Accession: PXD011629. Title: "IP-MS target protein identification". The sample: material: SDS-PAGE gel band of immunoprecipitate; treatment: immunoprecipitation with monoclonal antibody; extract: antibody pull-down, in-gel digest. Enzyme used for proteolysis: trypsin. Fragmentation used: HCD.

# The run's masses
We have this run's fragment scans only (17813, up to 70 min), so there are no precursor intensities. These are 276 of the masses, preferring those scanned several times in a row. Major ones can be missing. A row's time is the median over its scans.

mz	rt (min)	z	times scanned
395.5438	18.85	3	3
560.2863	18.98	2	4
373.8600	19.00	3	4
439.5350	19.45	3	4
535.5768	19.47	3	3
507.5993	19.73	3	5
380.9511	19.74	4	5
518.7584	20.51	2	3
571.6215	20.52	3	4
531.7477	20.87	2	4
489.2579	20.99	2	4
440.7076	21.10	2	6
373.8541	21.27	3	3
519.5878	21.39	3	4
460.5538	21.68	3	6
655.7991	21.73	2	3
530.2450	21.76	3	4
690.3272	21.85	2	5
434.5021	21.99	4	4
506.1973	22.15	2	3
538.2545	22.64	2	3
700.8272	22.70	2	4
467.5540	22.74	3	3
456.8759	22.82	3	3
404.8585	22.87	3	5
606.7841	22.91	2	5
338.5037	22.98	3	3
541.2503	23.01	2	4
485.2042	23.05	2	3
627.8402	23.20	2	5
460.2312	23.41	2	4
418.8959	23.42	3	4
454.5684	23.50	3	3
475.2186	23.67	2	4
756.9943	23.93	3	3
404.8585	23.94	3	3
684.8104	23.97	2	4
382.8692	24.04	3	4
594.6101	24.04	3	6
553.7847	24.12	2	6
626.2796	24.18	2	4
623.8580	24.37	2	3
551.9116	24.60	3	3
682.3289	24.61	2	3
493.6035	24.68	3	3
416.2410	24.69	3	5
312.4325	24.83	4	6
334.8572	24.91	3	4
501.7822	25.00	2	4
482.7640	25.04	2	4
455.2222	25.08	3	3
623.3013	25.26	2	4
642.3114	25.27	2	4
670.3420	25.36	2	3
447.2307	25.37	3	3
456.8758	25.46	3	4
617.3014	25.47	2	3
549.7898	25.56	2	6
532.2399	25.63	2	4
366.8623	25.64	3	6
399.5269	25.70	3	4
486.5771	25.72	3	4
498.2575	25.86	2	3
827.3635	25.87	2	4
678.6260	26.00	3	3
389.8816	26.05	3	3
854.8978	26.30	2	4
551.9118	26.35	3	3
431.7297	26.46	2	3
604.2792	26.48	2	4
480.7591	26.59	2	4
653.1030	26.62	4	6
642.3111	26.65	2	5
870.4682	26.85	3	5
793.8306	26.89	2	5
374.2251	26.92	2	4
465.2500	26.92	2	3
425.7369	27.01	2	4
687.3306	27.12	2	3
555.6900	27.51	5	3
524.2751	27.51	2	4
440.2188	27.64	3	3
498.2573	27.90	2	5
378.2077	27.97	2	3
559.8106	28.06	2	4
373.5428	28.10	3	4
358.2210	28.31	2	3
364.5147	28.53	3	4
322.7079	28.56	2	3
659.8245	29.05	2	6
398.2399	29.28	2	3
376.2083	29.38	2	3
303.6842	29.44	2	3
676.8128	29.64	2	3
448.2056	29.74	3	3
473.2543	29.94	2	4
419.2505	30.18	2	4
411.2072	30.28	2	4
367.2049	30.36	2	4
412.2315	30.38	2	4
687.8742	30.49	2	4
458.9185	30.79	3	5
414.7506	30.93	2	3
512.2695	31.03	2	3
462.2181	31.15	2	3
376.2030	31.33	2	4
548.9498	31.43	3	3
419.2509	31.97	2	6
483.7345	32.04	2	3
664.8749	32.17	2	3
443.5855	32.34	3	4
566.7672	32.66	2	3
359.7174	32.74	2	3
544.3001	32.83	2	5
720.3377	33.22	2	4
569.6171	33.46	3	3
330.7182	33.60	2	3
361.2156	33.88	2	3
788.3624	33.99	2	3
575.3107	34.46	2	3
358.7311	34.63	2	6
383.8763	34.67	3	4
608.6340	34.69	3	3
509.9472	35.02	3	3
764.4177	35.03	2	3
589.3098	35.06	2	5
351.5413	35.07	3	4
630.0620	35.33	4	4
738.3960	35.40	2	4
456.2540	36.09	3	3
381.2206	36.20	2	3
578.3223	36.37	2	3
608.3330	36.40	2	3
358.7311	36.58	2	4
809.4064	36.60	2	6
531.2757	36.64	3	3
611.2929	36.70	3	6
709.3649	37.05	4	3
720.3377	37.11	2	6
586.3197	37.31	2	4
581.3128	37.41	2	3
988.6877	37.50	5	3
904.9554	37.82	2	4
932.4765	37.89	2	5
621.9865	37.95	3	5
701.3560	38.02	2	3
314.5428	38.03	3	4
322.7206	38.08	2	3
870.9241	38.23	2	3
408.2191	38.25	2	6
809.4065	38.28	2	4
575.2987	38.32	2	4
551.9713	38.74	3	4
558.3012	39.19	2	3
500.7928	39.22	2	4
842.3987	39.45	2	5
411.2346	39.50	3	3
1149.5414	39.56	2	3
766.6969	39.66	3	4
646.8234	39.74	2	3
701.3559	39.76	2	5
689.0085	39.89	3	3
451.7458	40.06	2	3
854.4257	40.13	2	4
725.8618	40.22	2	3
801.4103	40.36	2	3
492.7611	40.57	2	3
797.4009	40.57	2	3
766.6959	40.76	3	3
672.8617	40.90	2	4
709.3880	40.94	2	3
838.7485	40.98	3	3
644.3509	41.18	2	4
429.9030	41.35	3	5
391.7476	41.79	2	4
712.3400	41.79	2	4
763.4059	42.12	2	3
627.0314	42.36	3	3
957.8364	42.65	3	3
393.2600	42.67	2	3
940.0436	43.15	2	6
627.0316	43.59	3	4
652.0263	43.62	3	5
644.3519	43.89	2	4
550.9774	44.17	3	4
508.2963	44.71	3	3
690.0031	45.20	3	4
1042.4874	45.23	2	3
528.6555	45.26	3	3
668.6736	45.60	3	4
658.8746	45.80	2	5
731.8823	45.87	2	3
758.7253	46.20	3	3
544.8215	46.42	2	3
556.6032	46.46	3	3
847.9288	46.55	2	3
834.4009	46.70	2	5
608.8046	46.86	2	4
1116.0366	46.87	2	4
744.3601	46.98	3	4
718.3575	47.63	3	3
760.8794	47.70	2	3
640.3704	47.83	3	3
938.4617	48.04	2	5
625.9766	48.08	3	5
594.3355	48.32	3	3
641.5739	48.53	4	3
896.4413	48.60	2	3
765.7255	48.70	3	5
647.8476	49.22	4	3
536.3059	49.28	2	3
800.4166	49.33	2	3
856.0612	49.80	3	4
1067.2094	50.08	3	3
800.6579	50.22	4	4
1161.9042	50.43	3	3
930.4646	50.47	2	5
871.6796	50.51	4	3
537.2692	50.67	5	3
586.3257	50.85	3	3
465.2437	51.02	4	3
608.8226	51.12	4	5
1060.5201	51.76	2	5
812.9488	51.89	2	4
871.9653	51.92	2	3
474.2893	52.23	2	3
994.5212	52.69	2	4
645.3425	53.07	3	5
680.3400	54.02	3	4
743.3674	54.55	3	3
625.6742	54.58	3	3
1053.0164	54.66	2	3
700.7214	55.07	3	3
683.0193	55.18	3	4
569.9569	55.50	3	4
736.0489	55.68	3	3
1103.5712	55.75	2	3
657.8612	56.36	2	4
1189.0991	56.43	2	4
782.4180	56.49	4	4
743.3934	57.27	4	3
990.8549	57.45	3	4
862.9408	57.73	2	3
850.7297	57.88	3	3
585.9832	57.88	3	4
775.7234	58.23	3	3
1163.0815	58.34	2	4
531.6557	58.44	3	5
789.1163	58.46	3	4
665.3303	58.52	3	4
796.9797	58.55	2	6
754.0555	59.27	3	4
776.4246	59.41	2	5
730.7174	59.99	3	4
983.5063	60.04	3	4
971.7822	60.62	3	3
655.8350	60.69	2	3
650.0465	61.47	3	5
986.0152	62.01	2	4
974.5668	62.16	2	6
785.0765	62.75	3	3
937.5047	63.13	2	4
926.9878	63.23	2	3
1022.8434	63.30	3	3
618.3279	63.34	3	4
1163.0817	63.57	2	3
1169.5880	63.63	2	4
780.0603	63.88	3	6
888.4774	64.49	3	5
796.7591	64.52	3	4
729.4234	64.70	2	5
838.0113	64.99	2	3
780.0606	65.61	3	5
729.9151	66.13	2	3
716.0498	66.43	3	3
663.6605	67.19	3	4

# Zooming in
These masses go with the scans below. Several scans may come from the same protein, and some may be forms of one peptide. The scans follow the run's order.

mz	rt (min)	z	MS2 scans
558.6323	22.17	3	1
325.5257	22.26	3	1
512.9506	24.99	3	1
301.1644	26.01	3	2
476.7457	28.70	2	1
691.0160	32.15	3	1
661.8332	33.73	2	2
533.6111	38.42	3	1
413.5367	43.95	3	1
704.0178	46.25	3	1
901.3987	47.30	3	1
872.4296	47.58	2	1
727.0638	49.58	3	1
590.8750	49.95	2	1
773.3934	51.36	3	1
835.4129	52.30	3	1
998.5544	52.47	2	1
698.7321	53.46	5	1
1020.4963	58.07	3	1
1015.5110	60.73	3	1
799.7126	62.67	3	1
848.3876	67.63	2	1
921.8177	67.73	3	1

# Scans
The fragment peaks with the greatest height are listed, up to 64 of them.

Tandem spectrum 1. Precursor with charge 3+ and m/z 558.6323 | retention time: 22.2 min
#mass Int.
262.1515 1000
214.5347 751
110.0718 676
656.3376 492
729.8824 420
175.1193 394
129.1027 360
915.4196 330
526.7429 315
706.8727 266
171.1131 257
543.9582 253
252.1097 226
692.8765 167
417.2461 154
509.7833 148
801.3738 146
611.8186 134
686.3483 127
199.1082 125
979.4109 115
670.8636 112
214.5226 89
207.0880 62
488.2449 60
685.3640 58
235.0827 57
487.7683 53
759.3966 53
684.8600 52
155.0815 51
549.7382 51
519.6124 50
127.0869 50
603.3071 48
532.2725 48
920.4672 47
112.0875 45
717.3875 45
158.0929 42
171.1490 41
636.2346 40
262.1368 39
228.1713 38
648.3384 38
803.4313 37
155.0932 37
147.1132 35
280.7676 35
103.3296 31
Peptide: TPPRPQGQRPAPESR
ID confidence: highly likely
Identified fragments: 175.12 y(1) | 262.15 y(2) | 488.24 y(4) | 656.34 y(6) | 611.82 y(11)++ | 199.11 b(2) | 509.78 b(9)++ | 706.87 b(13)++ | 158.09 y(1)-NH3 | 603.31 y(11)-NH3++ | 729.88 y(13)-NH3++ | 171.11 a(2) | 112.09 R-NH3 immonium

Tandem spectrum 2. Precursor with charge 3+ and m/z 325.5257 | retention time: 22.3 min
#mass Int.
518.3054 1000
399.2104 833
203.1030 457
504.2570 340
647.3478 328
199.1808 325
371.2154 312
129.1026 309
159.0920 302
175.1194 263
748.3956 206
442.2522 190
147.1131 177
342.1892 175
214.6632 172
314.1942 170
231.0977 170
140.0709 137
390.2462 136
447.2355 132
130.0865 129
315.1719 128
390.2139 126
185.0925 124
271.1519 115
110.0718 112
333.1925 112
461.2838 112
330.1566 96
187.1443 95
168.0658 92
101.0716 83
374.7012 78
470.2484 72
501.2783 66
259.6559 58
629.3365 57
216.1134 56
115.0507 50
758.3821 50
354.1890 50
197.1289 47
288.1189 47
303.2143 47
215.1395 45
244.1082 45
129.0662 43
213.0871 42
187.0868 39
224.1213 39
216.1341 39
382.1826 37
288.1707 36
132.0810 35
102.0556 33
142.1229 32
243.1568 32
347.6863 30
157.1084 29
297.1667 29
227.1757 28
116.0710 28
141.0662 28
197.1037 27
Peptide: LITEGASKR
ID confidence: almost certain
Identified fragments: 175.12 y(1) | 303.21 y(2) | 390.25 y(3) | 461.28 y(4) | 518.31 y(5) | 259.66 y(5)++ | 647.35 y(6) | 748.40 y(7) | 374.70 y(7)++ | 227.18 b(2) | 157.11 y(1)-H2O | 501.28 y(5)-NH3 | 629.34 y(6)-H2O | 315.17 y(6)-H2O++ | 199.18 a(2) | 288.12 int. TEG | 102.06 E immonium

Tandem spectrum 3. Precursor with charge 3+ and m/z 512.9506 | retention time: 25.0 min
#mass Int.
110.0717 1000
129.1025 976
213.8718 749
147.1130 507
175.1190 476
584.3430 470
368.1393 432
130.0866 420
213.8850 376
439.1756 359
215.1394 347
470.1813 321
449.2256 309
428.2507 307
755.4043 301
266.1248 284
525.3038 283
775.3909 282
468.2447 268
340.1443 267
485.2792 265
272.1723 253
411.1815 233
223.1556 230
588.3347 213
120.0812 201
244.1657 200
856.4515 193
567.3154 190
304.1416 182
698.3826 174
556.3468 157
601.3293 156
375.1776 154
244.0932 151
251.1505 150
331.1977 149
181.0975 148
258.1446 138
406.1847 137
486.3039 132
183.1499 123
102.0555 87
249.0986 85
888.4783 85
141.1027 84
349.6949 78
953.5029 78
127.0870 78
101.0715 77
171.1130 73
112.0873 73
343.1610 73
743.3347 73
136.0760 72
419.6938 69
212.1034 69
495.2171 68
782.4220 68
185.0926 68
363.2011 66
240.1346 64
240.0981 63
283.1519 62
Peptide: KIENVPTGPN(deam)NKPK
ID confidence: highly likely
Identified fragments: 147.11 y(1) | 244.17 y(2) | 486.30 y(4) | 601.33 y(5) | 698.38 y(6) | 349.69 y(6)++ | 755.40 y(7) | 856.45 y(8) | 953.50 y(9) | 584.34 b(5) | 129.10 y(1)-H2O | 130.09 y(1)-NH3 | 468.24 b(4)-NH3 | 567.32 b(5)-NH3 | 556.35 a(5) | 343.16 int. ENV | 102.06 E immonium

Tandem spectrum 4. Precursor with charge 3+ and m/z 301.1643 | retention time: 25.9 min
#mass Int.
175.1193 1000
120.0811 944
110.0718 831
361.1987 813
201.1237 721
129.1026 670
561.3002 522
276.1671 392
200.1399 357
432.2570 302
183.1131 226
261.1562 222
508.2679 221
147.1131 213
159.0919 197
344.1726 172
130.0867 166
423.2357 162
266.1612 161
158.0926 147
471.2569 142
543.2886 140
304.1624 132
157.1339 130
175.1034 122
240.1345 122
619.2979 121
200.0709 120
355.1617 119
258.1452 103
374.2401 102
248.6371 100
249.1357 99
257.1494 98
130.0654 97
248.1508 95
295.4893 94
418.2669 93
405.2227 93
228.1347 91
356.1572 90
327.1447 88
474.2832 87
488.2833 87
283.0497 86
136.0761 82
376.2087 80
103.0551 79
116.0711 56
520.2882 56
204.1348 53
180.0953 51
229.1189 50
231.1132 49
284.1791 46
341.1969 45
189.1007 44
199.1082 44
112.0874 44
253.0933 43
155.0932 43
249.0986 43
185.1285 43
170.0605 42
Peptide: no confident match

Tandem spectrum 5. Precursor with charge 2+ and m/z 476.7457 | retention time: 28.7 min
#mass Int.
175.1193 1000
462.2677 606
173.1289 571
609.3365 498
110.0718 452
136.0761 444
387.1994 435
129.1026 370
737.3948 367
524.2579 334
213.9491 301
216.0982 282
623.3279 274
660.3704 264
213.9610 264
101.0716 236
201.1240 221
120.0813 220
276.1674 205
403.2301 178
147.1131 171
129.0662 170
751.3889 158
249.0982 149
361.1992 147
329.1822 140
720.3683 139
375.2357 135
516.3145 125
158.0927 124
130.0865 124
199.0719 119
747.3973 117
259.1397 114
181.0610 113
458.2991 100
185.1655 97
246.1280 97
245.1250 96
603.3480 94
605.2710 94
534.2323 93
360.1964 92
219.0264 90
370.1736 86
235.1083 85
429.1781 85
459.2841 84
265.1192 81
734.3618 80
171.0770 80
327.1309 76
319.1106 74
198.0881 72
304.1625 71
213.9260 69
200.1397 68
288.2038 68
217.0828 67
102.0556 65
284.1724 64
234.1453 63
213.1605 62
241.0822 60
Peptide: TNQFSVTR
ID confidence: almost certain
Identified fragments: 175.12 y(1) | 276.17 y(2) | 375.24 y(3) | 462.27 y(4) | 609.34 y(5) | 737.39 y(6) | 216.10 b(2) | 158.09 y(1)-NH3 | 259.14 y(2)-NH3 | 720.37 y(6)-NH3 | 360.20 y(6)-H2O++ | 198.09 b(2)-H2O | 199.07 b(2)-NH3 | 327.13 b(3)-NH3 | 101.07 Q immonium | 120.08 F immonium

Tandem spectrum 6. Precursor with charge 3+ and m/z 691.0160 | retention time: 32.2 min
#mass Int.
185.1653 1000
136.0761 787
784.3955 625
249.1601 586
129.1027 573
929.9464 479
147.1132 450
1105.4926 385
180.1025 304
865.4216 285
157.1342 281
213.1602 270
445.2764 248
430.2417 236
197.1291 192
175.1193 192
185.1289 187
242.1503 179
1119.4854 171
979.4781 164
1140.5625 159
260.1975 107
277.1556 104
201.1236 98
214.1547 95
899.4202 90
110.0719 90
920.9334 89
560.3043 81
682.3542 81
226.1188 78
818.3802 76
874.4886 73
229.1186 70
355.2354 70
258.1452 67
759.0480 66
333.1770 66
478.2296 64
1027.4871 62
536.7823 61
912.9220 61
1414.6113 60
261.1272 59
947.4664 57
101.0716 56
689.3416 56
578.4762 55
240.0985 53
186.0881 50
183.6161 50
Peptide: IVENGQERVEVEEDGQLK
ID confidence: almost certain
Identified fragments: 147.11 y(1) | 260.20 y(2) | 445.28 y(4) | 560.30 y(5) | 689.34 y(6) | 865.42 y(15)++ | 929.95 y(16)++ | 979.48 y(17)++ | 213.16 b(2) | 129.10 y(1)-H2O | 920.93 y(16)-H2O++ | 185.17 a(2) | 101.07 Q immonium

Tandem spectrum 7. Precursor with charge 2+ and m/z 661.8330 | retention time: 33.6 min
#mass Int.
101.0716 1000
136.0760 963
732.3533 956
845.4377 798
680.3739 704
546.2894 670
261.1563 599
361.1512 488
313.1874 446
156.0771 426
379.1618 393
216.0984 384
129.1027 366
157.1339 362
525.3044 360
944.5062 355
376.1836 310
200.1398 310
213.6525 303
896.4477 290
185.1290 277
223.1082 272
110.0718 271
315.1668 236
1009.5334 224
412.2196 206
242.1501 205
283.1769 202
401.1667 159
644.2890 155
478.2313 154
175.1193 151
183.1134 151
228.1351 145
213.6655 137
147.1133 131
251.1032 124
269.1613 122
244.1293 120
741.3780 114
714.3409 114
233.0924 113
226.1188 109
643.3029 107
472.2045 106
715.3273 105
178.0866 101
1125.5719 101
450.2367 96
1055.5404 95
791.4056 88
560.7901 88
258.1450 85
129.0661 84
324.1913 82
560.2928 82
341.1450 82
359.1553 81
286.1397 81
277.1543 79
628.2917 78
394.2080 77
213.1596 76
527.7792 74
Peptide: none found

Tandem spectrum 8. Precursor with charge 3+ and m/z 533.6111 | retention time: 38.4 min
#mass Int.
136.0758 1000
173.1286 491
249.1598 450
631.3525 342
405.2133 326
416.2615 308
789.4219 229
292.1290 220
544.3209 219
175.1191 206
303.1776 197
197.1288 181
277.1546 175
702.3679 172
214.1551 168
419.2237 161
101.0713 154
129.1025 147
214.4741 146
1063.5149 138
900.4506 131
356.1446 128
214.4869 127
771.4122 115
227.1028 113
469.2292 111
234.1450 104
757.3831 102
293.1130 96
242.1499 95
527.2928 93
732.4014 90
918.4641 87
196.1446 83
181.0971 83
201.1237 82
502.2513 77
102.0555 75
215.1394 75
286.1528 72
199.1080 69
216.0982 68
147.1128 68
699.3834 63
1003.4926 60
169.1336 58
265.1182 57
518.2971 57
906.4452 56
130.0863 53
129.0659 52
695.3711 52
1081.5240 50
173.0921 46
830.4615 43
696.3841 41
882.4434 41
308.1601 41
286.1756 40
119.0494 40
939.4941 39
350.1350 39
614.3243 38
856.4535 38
Peptide: IYQIYEGTSQIQR
ID confidence: almost certain
Identified fragments: 175.12 y(1) | 303.18 y(2) | 416.26 y(3) | 544.32 y(4) | 631.35 y(5) | 732.40 y(6) | 789.42 y(7) | 918.46 y(8) | 1081.52 y(9) | 277.15 b(2) | 405.21 b(3) | 518.30 b(4) | 286.15 y(2)-NH3 | 527.29 y(4)-NH3 | 614.32 y(5)-NH3 | 771.41 y(7)-H2O | 900.45 y(8)-H2O | 1063.51 y(9)-H2O | 249.16 a(2) | 214.16 int. QI-CO | 216.10 int. SQ | 242.15 int. QI | 265.12 int. YE-CO | 292.13 int. YQ | 293.11 int. YE | 350.14 int. YEG | 101.07 Q immonium | 102.06 E immonium | 136.08 Y immonium

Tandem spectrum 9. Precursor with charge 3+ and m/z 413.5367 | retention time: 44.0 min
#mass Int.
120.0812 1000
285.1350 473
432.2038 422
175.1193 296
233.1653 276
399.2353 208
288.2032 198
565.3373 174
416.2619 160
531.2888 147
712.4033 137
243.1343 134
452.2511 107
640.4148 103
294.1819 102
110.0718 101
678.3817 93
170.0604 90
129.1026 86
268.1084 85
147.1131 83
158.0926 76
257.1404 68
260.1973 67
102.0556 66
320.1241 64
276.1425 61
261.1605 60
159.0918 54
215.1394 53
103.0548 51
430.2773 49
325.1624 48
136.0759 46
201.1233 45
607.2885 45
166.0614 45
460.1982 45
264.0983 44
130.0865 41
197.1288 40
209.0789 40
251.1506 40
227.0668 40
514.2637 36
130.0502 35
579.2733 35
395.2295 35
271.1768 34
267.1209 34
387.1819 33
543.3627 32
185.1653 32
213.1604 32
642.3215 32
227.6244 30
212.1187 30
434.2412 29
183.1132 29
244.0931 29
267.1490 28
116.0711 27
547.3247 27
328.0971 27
Peptide: FHFFEDQLR
ID confidence: almost certain
Identified fragments: 175.12 y(1) | 288.20 y(2) | 416.26 y(3) | 531.29 y(4) | 285.14 b(2) | 432.20 b(3) | 579.27 b(4) | 158.09 y(1)-NH3 | 271.18 y(2)-NH3 | 399.24 y(3)-NH3 | 514.26 y(4)-NH3 | 642.32 y(5)-H2O | 267.12 b(2)-H2O | 257.14 a(2) | 244.09 int. DQ | 102.06 E immonium | 110.07 H immonium | 120.08 F immonium
Looks chimeric with: IFIGTFK/2 at m/z 413.25, with 147.11 y(1) | 261.16 b(2) | 294.18 y(2) | 395.23 y(3) | 452.25 y(4) | 565.34 y(5) | 712.40 y(6)

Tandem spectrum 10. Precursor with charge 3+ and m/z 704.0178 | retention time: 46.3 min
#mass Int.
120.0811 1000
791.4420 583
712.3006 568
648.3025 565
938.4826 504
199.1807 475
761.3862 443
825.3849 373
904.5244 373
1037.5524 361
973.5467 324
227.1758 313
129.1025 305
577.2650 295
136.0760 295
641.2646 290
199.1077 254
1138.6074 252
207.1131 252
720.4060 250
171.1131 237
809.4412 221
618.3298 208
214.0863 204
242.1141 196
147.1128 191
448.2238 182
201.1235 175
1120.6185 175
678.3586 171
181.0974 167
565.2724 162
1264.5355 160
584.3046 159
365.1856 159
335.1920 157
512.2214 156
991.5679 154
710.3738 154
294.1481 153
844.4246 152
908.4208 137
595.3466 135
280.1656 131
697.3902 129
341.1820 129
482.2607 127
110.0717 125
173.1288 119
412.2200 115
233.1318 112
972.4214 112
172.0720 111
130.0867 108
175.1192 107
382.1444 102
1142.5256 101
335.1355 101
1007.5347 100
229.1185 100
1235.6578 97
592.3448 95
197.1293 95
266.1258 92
Peptide: LLVEHQAISFM(ox)LAEM(diox)AMK
ID confidence: about even
Other possibilities: LLVEHQAISFM(ox)LAEMAM(diox)K [about even]
Identified fragments, assuming the first: 147.11 y(1) | 512.22 y(4) | 641.26 y(5) | 712.30 y(6) | 825.38 y(7) | 972.42 y(8) | 227.18 b(2) | 592.34 b(5) | 720.41 b(6) | 791.44 b(7) | 904.52 b(8) | 129.10 y(1)-H2O | 130.09 y(1)-NH3 | 908.42 y(8)-CH4SO | 1142.53 y(10)-CH4SO | 973.55 b(9)-H2O | 1120.62 b(10)-H2O | 199.18 a(2) | 173.13 int. IS-CO | 201.12 int. IS | 229.12 int. VE | 266.13 int. HQ | 382.14 int. SFM(ox) | 110.07 H immonium | 120.08 F immonium

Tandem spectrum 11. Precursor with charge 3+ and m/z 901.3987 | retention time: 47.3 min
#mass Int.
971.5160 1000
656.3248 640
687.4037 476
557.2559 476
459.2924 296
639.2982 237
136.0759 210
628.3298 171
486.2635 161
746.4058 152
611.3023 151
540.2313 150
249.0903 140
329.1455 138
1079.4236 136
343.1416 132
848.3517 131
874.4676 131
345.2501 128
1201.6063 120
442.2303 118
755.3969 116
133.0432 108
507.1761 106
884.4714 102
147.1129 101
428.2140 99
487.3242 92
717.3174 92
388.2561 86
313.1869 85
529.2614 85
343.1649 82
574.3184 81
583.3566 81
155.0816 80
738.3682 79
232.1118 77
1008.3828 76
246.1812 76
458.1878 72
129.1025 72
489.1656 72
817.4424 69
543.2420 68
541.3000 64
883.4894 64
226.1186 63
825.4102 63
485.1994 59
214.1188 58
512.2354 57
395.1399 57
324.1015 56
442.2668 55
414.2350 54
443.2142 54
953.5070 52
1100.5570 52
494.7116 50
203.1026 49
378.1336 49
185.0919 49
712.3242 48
Peptide: M(ox)TEEPLMC(cam)AYC(cam)VTEPGAGSDVAGIK
ID confidence: almost certain
Identified fragments: 147.11 y(1) | 388.26 y(4) | 487.32 y(5) | 746.41 y(8) | 817.44 y(9) | 874.47 y(10) | 971.52 y(11) | 486.26 y(11)++ | 1100.56 y(12) | 1201.61 y(13) | 249.09 b(2) | 378.13 b(3) | 507.18 b(4) | 717.32 b(6) | 848.35 b(7) | 1008.38 b(8) | 1079.42 b(9) | 129.10 y(1)-H2O | 953.51 y(11)-H2O | 185.09 b(2)-CH4SO | 489.17 b(4)-H2O | 540.23 b(5)-CH4SO | 226.12 int. PGA | 395.14 int. C(cam)AY | 485.20 int. PGAGSD | 133.04 C(cam) immonium | 136.08 Y immonium

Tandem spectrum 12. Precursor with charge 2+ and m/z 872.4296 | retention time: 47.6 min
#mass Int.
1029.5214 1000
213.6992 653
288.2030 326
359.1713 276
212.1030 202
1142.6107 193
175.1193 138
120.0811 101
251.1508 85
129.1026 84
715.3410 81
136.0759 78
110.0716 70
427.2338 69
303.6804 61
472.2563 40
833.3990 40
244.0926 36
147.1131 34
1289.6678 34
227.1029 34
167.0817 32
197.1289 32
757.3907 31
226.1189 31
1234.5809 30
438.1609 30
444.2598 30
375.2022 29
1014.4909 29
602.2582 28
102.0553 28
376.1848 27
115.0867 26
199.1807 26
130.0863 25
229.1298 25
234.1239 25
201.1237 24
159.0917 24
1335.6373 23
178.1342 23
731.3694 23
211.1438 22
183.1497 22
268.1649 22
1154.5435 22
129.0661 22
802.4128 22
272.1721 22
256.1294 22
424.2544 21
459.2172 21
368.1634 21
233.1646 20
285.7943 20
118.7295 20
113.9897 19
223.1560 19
Peptide: GGEPNFLPVTEEADIR
ID confidence: highly likely
Identified fragments: 175.12 y(1) | 288.20 y(2) | 833.40 y(7) | 1029.52 y(9) | 1142.61 y(10) | 1289.67 y(11) | 244.09 b(3) | 602.26 b(6) | 715.34 b(7) | 438.16 b(5)-NH3 | 183.15 int. LP-CO | 197.13 int. PV | 201.12 int. VT | 211.14 int. LP | 212.10 int. PN | 227.10 int. EP | 359.17 int. PNF | 375.20 int. NFL | 472.26 int. PNFL | 102.06 E immonium | 120.08 F immonium

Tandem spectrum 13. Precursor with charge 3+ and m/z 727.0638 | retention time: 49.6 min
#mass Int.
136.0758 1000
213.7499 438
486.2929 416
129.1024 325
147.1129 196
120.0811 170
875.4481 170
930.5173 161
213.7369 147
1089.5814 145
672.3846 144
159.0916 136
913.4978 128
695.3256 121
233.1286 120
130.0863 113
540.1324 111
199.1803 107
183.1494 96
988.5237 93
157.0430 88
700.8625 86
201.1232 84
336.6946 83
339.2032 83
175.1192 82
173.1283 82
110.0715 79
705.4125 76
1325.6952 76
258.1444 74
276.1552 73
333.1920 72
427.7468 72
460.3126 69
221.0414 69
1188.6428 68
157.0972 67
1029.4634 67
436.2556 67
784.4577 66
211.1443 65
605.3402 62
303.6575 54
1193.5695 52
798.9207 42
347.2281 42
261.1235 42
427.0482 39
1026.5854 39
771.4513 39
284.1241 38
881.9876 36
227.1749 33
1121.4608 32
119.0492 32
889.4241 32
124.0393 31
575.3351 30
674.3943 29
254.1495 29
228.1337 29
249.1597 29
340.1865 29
Peptide: GVYPPIQVHVTLGNEDLTVK
ID confidence: almost certain
Identified fragments: 147.11 y(1) | 347.23 y(3) | 460.31 y(4) | 575.34 y(5) | 875.45 y(8) | 988.52 y(9) | 1089.58 y(10) | 1188.64 y(11) | 1325.70 y(12) | 881.99 y(16)++ | 930.52 y(17)++ | 157.10 b(2) | 130.09 y(1)-NH3 | 672.38 b(13)-H2O++ | 129.10 a(2) | 173.13 int. VT-CO | 183.15 int. PI-CO | 201.12 int. VT | 211.14 int. PI | 228.13 int. QV | 233.13 int. YP-CO | 261.12 int. YP | 339.20 int. PIQ | 436.26 int. PPIQ | 674.39 int. PIQVHV | 110.07 H immonium | 136.08 Y immonium

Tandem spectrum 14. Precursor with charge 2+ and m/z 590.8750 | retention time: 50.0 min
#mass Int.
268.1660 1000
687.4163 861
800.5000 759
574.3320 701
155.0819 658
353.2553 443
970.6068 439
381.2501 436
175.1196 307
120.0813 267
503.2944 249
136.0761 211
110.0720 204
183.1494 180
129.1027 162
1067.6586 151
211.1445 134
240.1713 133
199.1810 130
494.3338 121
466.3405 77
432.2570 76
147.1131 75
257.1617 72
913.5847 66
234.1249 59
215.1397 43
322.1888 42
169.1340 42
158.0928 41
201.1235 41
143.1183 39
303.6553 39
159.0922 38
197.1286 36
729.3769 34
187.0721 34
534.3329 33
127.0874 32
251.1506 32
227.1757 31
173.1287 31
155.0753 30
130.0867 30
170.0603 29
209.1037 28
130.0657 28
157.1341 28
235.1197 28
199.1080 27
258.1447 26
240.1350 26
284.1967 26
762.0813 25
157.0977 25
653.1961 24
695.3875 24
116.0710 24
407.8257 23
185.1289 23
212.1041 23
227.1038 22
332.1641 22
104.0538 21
Peptide: IPGIIIAASAVR
ID confidence: almost certain
Identified fragments: 175.12 y(1) | 432.26 y(4) | 503.29 y(5) | 574.33 y(6) | 687.42 y(7) | 800.50 y(8) | 913.58 y(9) | 970.61 y(10) | 1067.66 y(11) | 534.33 y(11)++ | 211.14 b(2) | 268.17 b(3) | 381.25 b(4) | 494.33 b(5) | 158.09 y(1)-NH3 | 257.16 y(2)-NH3 | 183.15 a(2) | 240.17 a(3) | 353.26 a(4) | 466.34 a(5) | 127.09 int. PG-CO | 155.08 int. PG | 157.13 int. IA-CO | 185.13 int. IA | 199.18 int. II-CO | 227.18 int. II | 240.14 int. SAV-H2O | 258.14 int. SAV | 284.20 int. GII

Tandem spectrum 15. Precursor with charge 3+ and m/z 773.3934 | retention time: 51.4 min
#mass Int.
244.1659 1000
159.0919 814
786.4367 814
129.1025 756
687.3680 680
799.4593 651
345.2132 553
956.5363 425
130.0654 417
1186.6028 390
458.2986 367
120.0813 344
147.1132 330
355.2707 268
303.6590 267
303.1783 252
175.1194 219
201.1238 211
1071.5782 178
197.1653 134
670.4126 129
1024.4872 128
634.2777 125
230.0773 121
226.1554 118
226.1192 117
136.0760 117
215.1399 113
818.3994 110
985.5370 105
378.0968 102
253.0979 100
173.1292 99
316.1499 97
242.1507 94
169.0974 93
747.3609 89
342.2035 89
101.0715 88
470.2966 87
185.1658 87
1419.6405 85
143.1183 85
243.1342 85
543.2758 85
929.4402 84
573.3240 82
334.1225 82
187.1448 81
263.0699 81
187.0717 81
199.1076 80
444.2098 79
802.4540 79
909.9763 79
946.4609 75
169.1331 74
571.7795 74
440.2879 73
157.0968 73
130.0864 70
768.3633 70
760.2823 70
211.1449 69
Peptide: KLIDSLEWM(ox)DDGLVNDITPK
ID confidence: almost certain
Identified fragments: 147.11 y(1) | 244.17 y(2) | 345.21 y(3) | 458.30 y(4) | 573.32 y(5) | 687.37 y(6) | 786.44 y(7) | 956.54 y(9) | 1071.58 y(10) | 1186.60 y(11) | 355.27 b(3) | 470.30 b(4) | 670.41 b(6) | 799.46 b(7) | 985.54 b(8) | 1419.64 b(12) | 129.10 y(1)-H2O | 130.09 y(1)-NH3 | 226.16 y(2)-H2O | 440.29 y(4)-H2O | 169.13 b(3)-H2O++ | 173.13 int. SL-CO | 187.14 int. IT-CO | 199.11 int. TP | 201.12 int. SL | 215.14 int. IT | 230.08 int. ND | 243.13 int. LE | 263.07 int. M(ox)D | 316.15 int. IDS | 334.12 int. WM(ox) | 342.20 int. LID | 378.10 int. M(ox)DD | 444.21 int. NDIT | 159.09 W immonium

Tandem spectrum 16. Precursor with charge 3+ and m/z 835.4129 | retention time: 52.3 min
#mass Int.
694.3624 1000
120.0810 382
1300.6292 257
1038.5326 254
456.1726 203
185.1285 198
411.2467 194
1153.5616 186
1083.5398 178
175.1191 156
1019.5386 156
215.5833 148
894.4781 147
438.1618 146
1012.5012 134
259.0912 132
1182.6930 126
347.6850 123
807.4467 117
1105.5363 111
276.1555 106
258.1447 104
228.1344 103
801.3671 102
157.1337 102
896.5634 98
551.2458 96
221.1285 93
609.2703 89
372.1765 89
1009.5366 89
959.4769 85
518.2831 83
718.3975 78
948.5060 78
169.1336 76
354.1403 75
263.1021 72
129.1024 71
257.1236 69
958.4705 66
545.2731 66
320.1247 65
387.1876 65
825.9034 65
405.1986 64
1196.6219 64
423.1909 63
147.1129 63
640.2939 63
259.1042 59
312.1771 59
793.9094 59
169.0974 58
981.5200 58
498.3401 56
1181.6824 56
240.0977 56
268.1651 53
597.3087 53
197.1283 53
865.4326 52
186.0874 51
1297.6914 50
Peptide: LALNVM(ox)ADNFVFDGSSLPADVHR
ID confidence: almost certain
Identified fragments: 175.12 y(1) | 312.18 y(2) | 411.25 y(3) | 597.31 y(5) | 694.36 y(6) | 347.69 y(6)++ | 807.45 y(7) | 894.48 y(8) | 981.52 y(9) | 1038.53 y(10) | 1153.56 y(11) | 1300.63 y(12) | 185.13 b(2) | 958.47 b(9) | 1105.54 b(10) | 157.13 a(2) | 169.10 int. PA | 228.13 int. LN | 263.10 int. FD | 320.12 int. FDG | 120.08 F immonium

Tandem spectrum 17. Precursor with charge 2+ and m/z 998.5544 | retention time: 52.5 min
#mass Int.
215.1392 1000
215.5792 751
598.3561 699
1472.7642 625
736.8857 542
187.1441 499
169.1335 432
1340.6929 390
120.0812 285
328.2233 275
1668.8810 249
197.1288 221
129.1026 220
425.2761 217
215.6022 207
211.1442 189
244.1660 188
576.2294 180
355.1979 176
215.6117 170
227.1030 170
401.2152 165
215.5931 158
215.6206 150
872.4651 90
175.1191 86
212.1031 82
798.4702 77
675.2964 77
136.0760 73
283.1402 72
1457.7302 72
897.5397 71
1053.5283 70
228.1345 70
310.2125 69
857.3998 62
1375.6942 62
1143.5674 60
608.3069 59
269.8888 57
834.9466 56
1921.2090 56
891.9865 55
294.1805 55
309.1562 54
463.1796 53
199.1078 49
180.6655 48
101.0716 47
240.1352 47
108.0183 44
Peptide: TLLPVPSFEDVSIPEKPK
ID confidence: almost certain
Identified fragments: 244.17 y(2) | 598.36 y(5) | 798.47 y(7) | 897.54 y(8) | 1472.76 y(13) | 736.89 y(13)++ | 1668.88 y(15) | 834.95 y(15)++ | 215.14 b(2) | 328.22 b(3) | 425.28 b(4) | 129.10 y(1)-H2O | 197.13 b(2)-H2O | 310.21 b(3)-H2O | 187.14 a(2) | 199.11 int. PE-CO | 211.14 int. LP | 227.10 int. PE | 294.18 int. PVP | 355.20 int. PEK | 576.23 int. PSFED | 675.30 int. PSFEDV | 120.08 F immonium

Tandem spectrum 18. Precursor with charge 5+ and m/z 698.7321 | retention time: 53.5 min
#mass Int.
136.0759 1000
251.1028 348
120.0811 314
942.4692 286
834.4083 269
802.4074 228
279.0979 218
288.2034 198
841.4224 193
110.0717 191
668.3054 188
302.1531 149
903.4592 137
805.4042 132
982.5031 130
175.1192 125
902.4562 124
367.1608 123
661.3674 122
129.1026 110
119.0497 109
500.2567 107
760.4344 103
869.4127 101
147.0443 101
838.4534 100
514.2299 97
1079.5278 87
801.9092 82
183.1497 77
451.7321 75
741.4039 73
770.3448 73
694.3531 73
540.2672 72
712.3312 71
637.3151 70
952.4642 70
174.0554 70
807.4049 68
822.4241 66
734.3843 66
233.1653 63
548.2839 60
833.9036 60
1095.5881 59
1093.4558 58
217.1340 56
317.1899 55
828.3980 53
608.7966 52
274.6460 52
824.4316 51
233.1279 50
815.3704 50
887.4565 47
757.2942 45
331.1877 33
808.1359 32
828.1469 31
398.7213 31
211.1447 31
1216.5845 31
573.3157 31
Peptide: YLIEHGIVDNWDDM(ox)EKIWHHTFYNELR
ID confidence: highly likely
Identified fragments: 175.12 y(1) | 288.20 y(2) | 694.35 y(5) | 841.42 y(6) | 942.47 y(7) | 1079.53 y(8) | 540.27 y(8)++ | 1216.58 y(9) | 608.80 y(9)++ | 822.42 y(12)++ | 110.07 H immonium | 120.08 F immonium | 136.08 Y immonium

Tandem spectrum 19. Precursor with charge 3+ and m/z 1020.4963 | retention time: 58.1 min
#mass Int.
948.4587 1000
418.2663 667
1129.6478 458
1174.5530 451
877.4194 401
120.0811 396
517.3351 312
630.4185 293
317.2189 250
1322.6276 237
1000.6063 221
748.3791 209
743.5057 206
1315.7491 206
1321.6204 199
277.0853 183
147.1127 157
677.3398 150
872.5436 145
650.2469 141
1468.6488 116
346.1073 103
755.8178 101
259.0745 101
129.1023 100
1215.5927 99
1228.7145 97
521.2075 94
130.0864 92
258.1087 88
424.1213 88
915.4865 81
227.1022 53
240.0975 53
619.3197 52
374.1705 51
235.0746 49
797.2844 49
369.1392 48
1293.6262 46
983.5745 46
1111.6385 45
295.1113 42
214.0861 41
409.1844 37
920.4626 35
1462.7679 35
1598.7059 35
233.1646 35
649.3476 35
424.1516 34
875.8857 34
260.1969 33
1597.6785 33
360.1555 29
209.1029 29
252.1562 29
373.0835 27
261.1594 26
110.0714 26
Peptide: (pyro)-QFAPIHAEAPEFM(ox)EM(ox)SVEQEILVTGIK
ID confidence: almost certain
Identified fragments: 147.11 y(1) | 260.20 y(2) | 317.22 y(3) | 418.27 y(4) | 517.34 y(5) | 630.42 y(6) | 743.51 y(7) | 872.54 y(8) | 1000.61 y(9) | 1129.65 y(10) | 1228.71 y(11) | 1315.75 y(12) | 677.34 b(6) | 748.38 b(7) | 877.42 b(8) | 948.46 b(9) | 1174.55 b(11) | 1321.62 b(12) | 1468.65 b(13) | 129.10 y(1)-H2O | 130.09 y(1)-NH3 | 983.57 y(9)-NH3 | 1111.64 y(10)-H2O | 409.18 b(4)-H2O | 649.35 a(6) | 920.46 a(9) | 1293.63 a(12) | 209.10 int. HA | 227.10 int. PE | 235.07 int. M(ox)S | 240.10 int. EQ-H2O | 258.11 int. EQ | 259.07 int. M(ox)E-H2O | 277.09 int. M(ox)E | 295.11 int. FM(ox) | 374.17 int. PEF | 424.12 int. M(ox)EM(ox) | 424.15 int. EFM(ox) | 521.21 int. PEFM(ox) | 619.32 int. PIHAEA | 650.25 int. PEFM(ox)E | 797.28 int. PEFM(ox)EM(ox) | 110.07 H immonium | 120.08 F immonium | 1322.63 b(12) M+1

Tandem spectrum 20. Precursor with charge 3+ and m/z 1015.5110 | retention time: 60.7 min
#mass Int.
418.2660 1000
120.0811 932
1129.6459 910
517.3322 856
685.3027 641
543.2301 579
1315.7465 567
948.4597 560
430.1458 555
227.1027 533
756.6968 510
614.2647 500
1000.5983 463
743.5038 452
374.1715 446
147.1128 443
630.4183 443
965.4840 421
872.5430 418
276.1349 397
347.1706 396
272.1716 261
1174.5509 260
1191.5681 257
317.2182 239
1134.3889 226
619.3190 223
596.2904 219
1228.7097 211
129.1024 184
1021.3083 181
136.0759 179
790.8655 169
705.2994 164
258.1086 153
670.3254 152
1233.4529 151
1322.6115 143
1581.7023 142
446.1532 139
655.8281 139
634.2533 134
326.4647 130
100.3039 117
Relative to scan 19, the neutral mass is about 14.96 Da lighter. Shared peaks include scan 19's y(5), y(6), y(7), y(8), y(9), y(10), y(11) and y(12).
Peptide: QFAPIHAEAPEFMEMSVEQEILVTGIK
ID confidence: almost certain
Identified fragments: 147.11 y(1) | 317.22 y(3) | 418.27 y(4) | 517.33 y(5) | 630.42 y(6) | 743.50 y(7) | 872.54 y(8) | 1000.60 y(9) | 1129.65 y(10) | 1228.71 y(11) | 1315.75 y(12) | 276.13 b(2) | 347.17 b(3) | 965.48 b(9) | 1191.57 b(11) | 596.29 b(11)++ | 129.10 y(1)-H2O | 948.46 b(9)-NH3 | 1174.55 b(11)-NH3 | 1581.70 b(14)-NH3 | 790.87 b(14)-H2O++ | 227.10 int. PE | 258.11 int. EQ | 374.17 int. PEF | 619.32 int. PIHAEA | 634.25 int. PEFME | 120.08 F immonium

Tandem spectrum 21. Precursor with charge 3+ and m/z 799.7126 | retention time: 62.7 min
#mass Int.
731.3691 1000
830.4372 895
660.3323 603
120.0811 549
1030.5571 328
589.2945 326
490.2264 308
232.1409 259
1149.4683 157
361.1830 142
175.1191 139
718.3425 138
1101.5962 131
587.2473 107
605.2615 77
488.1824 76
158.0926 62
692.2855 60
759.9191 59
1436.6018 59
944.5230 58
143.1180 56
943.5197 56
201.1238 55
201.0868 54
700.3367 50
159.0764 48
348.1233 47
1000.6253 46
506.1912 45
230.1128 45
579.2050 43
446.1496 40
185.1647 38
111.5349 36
Peptide: SAAEM(ox)VLSDDNFASIVAAVEEGR
ID confidence: almost certain
Identified fragments: 175.12 y(1) | 232.14 y(2) | 361.18 y(3) | 490.23 y(4) | 589.29 y(5) | 660.33 y(6) | 731.37 y(7) | 830.44 y(8) | 943.52 y(9) | 1030.56 y(10) | 1101.60 y(11) | 159.08 b(2) | 230.11 b(3) | 506.19 b(5) | 605.26 b(6) | 718.34 b(7) | 1149.47 b(11) | 158.09 y(1)-NH3 | 488.18 b(5)-H2O | 587.25 b(6)-H2O | 700.34 b(7)-H2O | 1436.60 b(14)-H2O | 201.09 int. AE | 201.12 int. LS | 348.12 int. AEM(ox) | 120.08 F immonium | 944.52 y(9) M+1

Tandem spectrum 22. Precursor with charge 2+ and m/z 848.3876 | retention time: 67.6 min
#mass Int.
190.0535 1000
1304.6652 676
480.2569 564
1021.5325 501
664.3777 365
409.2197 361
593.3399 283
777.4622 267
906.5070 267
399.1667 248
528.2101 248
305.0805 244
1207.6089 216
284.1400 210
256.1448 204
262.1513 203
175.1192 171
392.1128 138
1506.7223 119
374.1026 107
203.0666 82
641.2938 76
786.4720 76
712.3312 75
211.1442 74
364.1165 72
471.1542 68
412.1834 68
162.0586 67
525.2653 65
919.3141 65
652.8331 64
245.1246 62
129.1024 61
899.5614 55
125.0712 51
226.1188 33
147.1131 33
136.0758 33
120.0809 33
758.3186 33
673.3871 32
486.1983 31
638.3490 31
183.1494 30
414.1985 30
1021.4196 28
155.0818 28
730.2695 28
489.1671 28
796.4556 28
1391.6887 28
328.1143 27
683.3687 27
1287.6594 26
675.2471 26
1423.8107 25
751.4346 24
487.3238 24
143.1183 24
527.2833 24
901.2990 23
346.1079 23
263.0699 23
Peptide: (ac)-M(ox)DSPWDELALAFSR
ID confidence: almost certain
Identified fragments: 175.12 y(1) | 262.15 y(2) | 409.22 y(3) | 480.26 y(4) | 593.34 y(5) | 664.38 y(6) | 777.46 y(7) | 906.51 y(8) | 1021.53 y(9) | 1207.61 y(10) | 1304.67 y(11) | 652.83 y(11)++ | 1391.69 y(12) | 1506.72 y(13) | 190.05 b(1) | 305.08 b(2) | 392.11 b(3) | 489.17 b(4) | 675.25 b(5) | 919.31 b(7) | 245.12 y(2)-NH3 | 328.11 b(3)-CH4SO | 374.10 b(3)-H2O | 471.15 b(4)-H2O | 901.30 b(7)-H2O | 162.06 a(1) | 364.12 a(3) | 203.07 int. DS | 256.14 int. PW-CO | 284.14 int. PW | 399.17 int. PWD | 486.20 int. DSPW | 528.21 int. PWDE | 641.29 int. PWDEL | 712.33 int. PWDELA | 120.08 F immonium

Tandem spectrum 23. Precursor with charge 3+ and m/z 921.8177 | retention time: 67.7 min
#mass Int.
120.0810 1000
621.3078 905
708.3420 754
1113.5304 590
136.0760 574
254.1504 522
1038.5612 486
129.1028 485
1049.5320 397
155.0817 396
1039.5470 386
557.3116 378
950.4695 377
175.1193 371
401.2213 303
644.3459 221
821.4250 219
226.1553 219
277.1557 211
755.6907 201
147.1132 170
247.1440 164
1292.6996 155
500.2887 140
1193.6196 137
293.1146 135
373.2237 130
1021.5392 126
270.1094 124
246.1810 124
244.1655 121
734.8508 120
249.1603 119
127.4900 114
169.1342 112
Peptide: VANGLLGDQGLPGVFVLYELSPM(ox)MVK
ID confidence: about even
Other possibilities: VANGLLGDQGLPGVFVLYELSPMM(ox)VK [less likely]
Identified fragments, assuming the first: 147.11 y(1) | 246.18 y(2) | 621.31 y(5) | 708.34 y(6) | 821.43 y(7) | 950.47 y(8) | 1113.53 y(9) | 1038.56 b(11) | 129.10 y(1)-H2O | 557.31 y(5)-CH4SO | 644.35 y(6)-CH4SO | 1049.53 y(9)-CH4SO | 1021.54 b(11)-NH3 | 155.08 int. PG | 247.14 int. VF | 249.16 int. LY-CO | 254.15 int. PGV | 277.16 int. LY | 293.11 int. YE | 401.22 int. PGVF | 500.29 int. PGVFV | 120.08 F immonium | 136.08 Y immonium

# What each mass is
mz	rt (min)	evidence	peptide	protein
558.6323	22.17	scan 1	TPPRPQGQRPAPESR	RNF5
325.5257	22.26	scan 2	LITEGASKR	IDH3A
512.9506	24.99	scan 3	KIENVPTGPN(deam)NKPK	PPIH
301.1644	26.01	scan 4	unknown	-
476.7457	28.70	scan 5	TNQFSVTR	ERGIC3
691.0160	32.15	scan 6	IVENGQERVEVEEDGQLK	DNAJB6 (or a close relative)
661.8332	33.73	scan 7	unknown	-
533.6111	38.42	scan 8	IYQIYEGTSQIQR	ACADM
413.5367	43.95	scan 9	FHFFEDQLR	OCIAD2
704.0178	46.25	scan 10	LLVEHQAISFM(ox)LAEM(diox)AMK (site uncertain)	ACADM
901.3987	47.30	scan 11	M(ox)TEEPLMC(cam)AYC(cam)VTEPGAGSDVAGIK	ACADM
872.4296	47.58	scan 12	GGEPNFLPVTEEADIR	ITM2A
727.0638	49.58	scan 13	GVYPPIQVHVTLGNEDLTVK	PDK1
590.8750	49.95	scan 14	IPGIIIAASAVR	MCM5
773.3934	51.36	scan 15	KLIDSLEWM(ox)DDGLVNDITPK	FAR1
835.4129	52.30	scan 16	LALNVM(ox)ADNFVFDGSSLPADVHR	CLPTM1L
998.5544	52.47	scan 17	TLLPVPSFEDVSIPEKPK	MRPL16
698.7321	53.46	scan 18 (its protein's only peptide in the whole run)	YLIEHGIVDNWDDM(ox)EKIWHHTFYNELR	Actin-1 (A0A1R3QGB5) (rests on one peptide)
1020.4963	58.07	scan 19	(pyro)-QFAPIHAEAPEFM(ox)EM(ox)SVEQEILVTGIK	ATP5F1B
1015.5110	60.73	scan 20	QFAPIHAEAPEFMEMSVEQEILVTGIK	ATP5F1B
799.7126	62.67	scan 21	SAAEM(ox)VLSDDNFASIVAAVEEGR	ATP2A3
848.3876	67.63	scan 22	(ac)-M(ox)DSPWDELALAFSR	TMEM38B
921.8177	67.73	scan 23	VANGLLGDQGLPGVFVLYELSPM(ox)MVK (site uncertain)	ERGIC3

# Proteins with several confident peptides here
- Scans 5 and 23: 2 peptides of Endoplasmic reticulum-Golgi intermediate compartment protein 3 (ERGIC3, Q9Y282, Homo sapiens). These scans cover residues 297-304 and 308-333 of its 383 residues.
- Scans 8, 10 and 11: 3 peptides of Medium-chain specific acyl-CoA dehydrogenase, mitochondrial (ACADM, P11310, Homo sapiens). These scans cover residues 149-173, 312-329 and 396-408 of its 421 residues.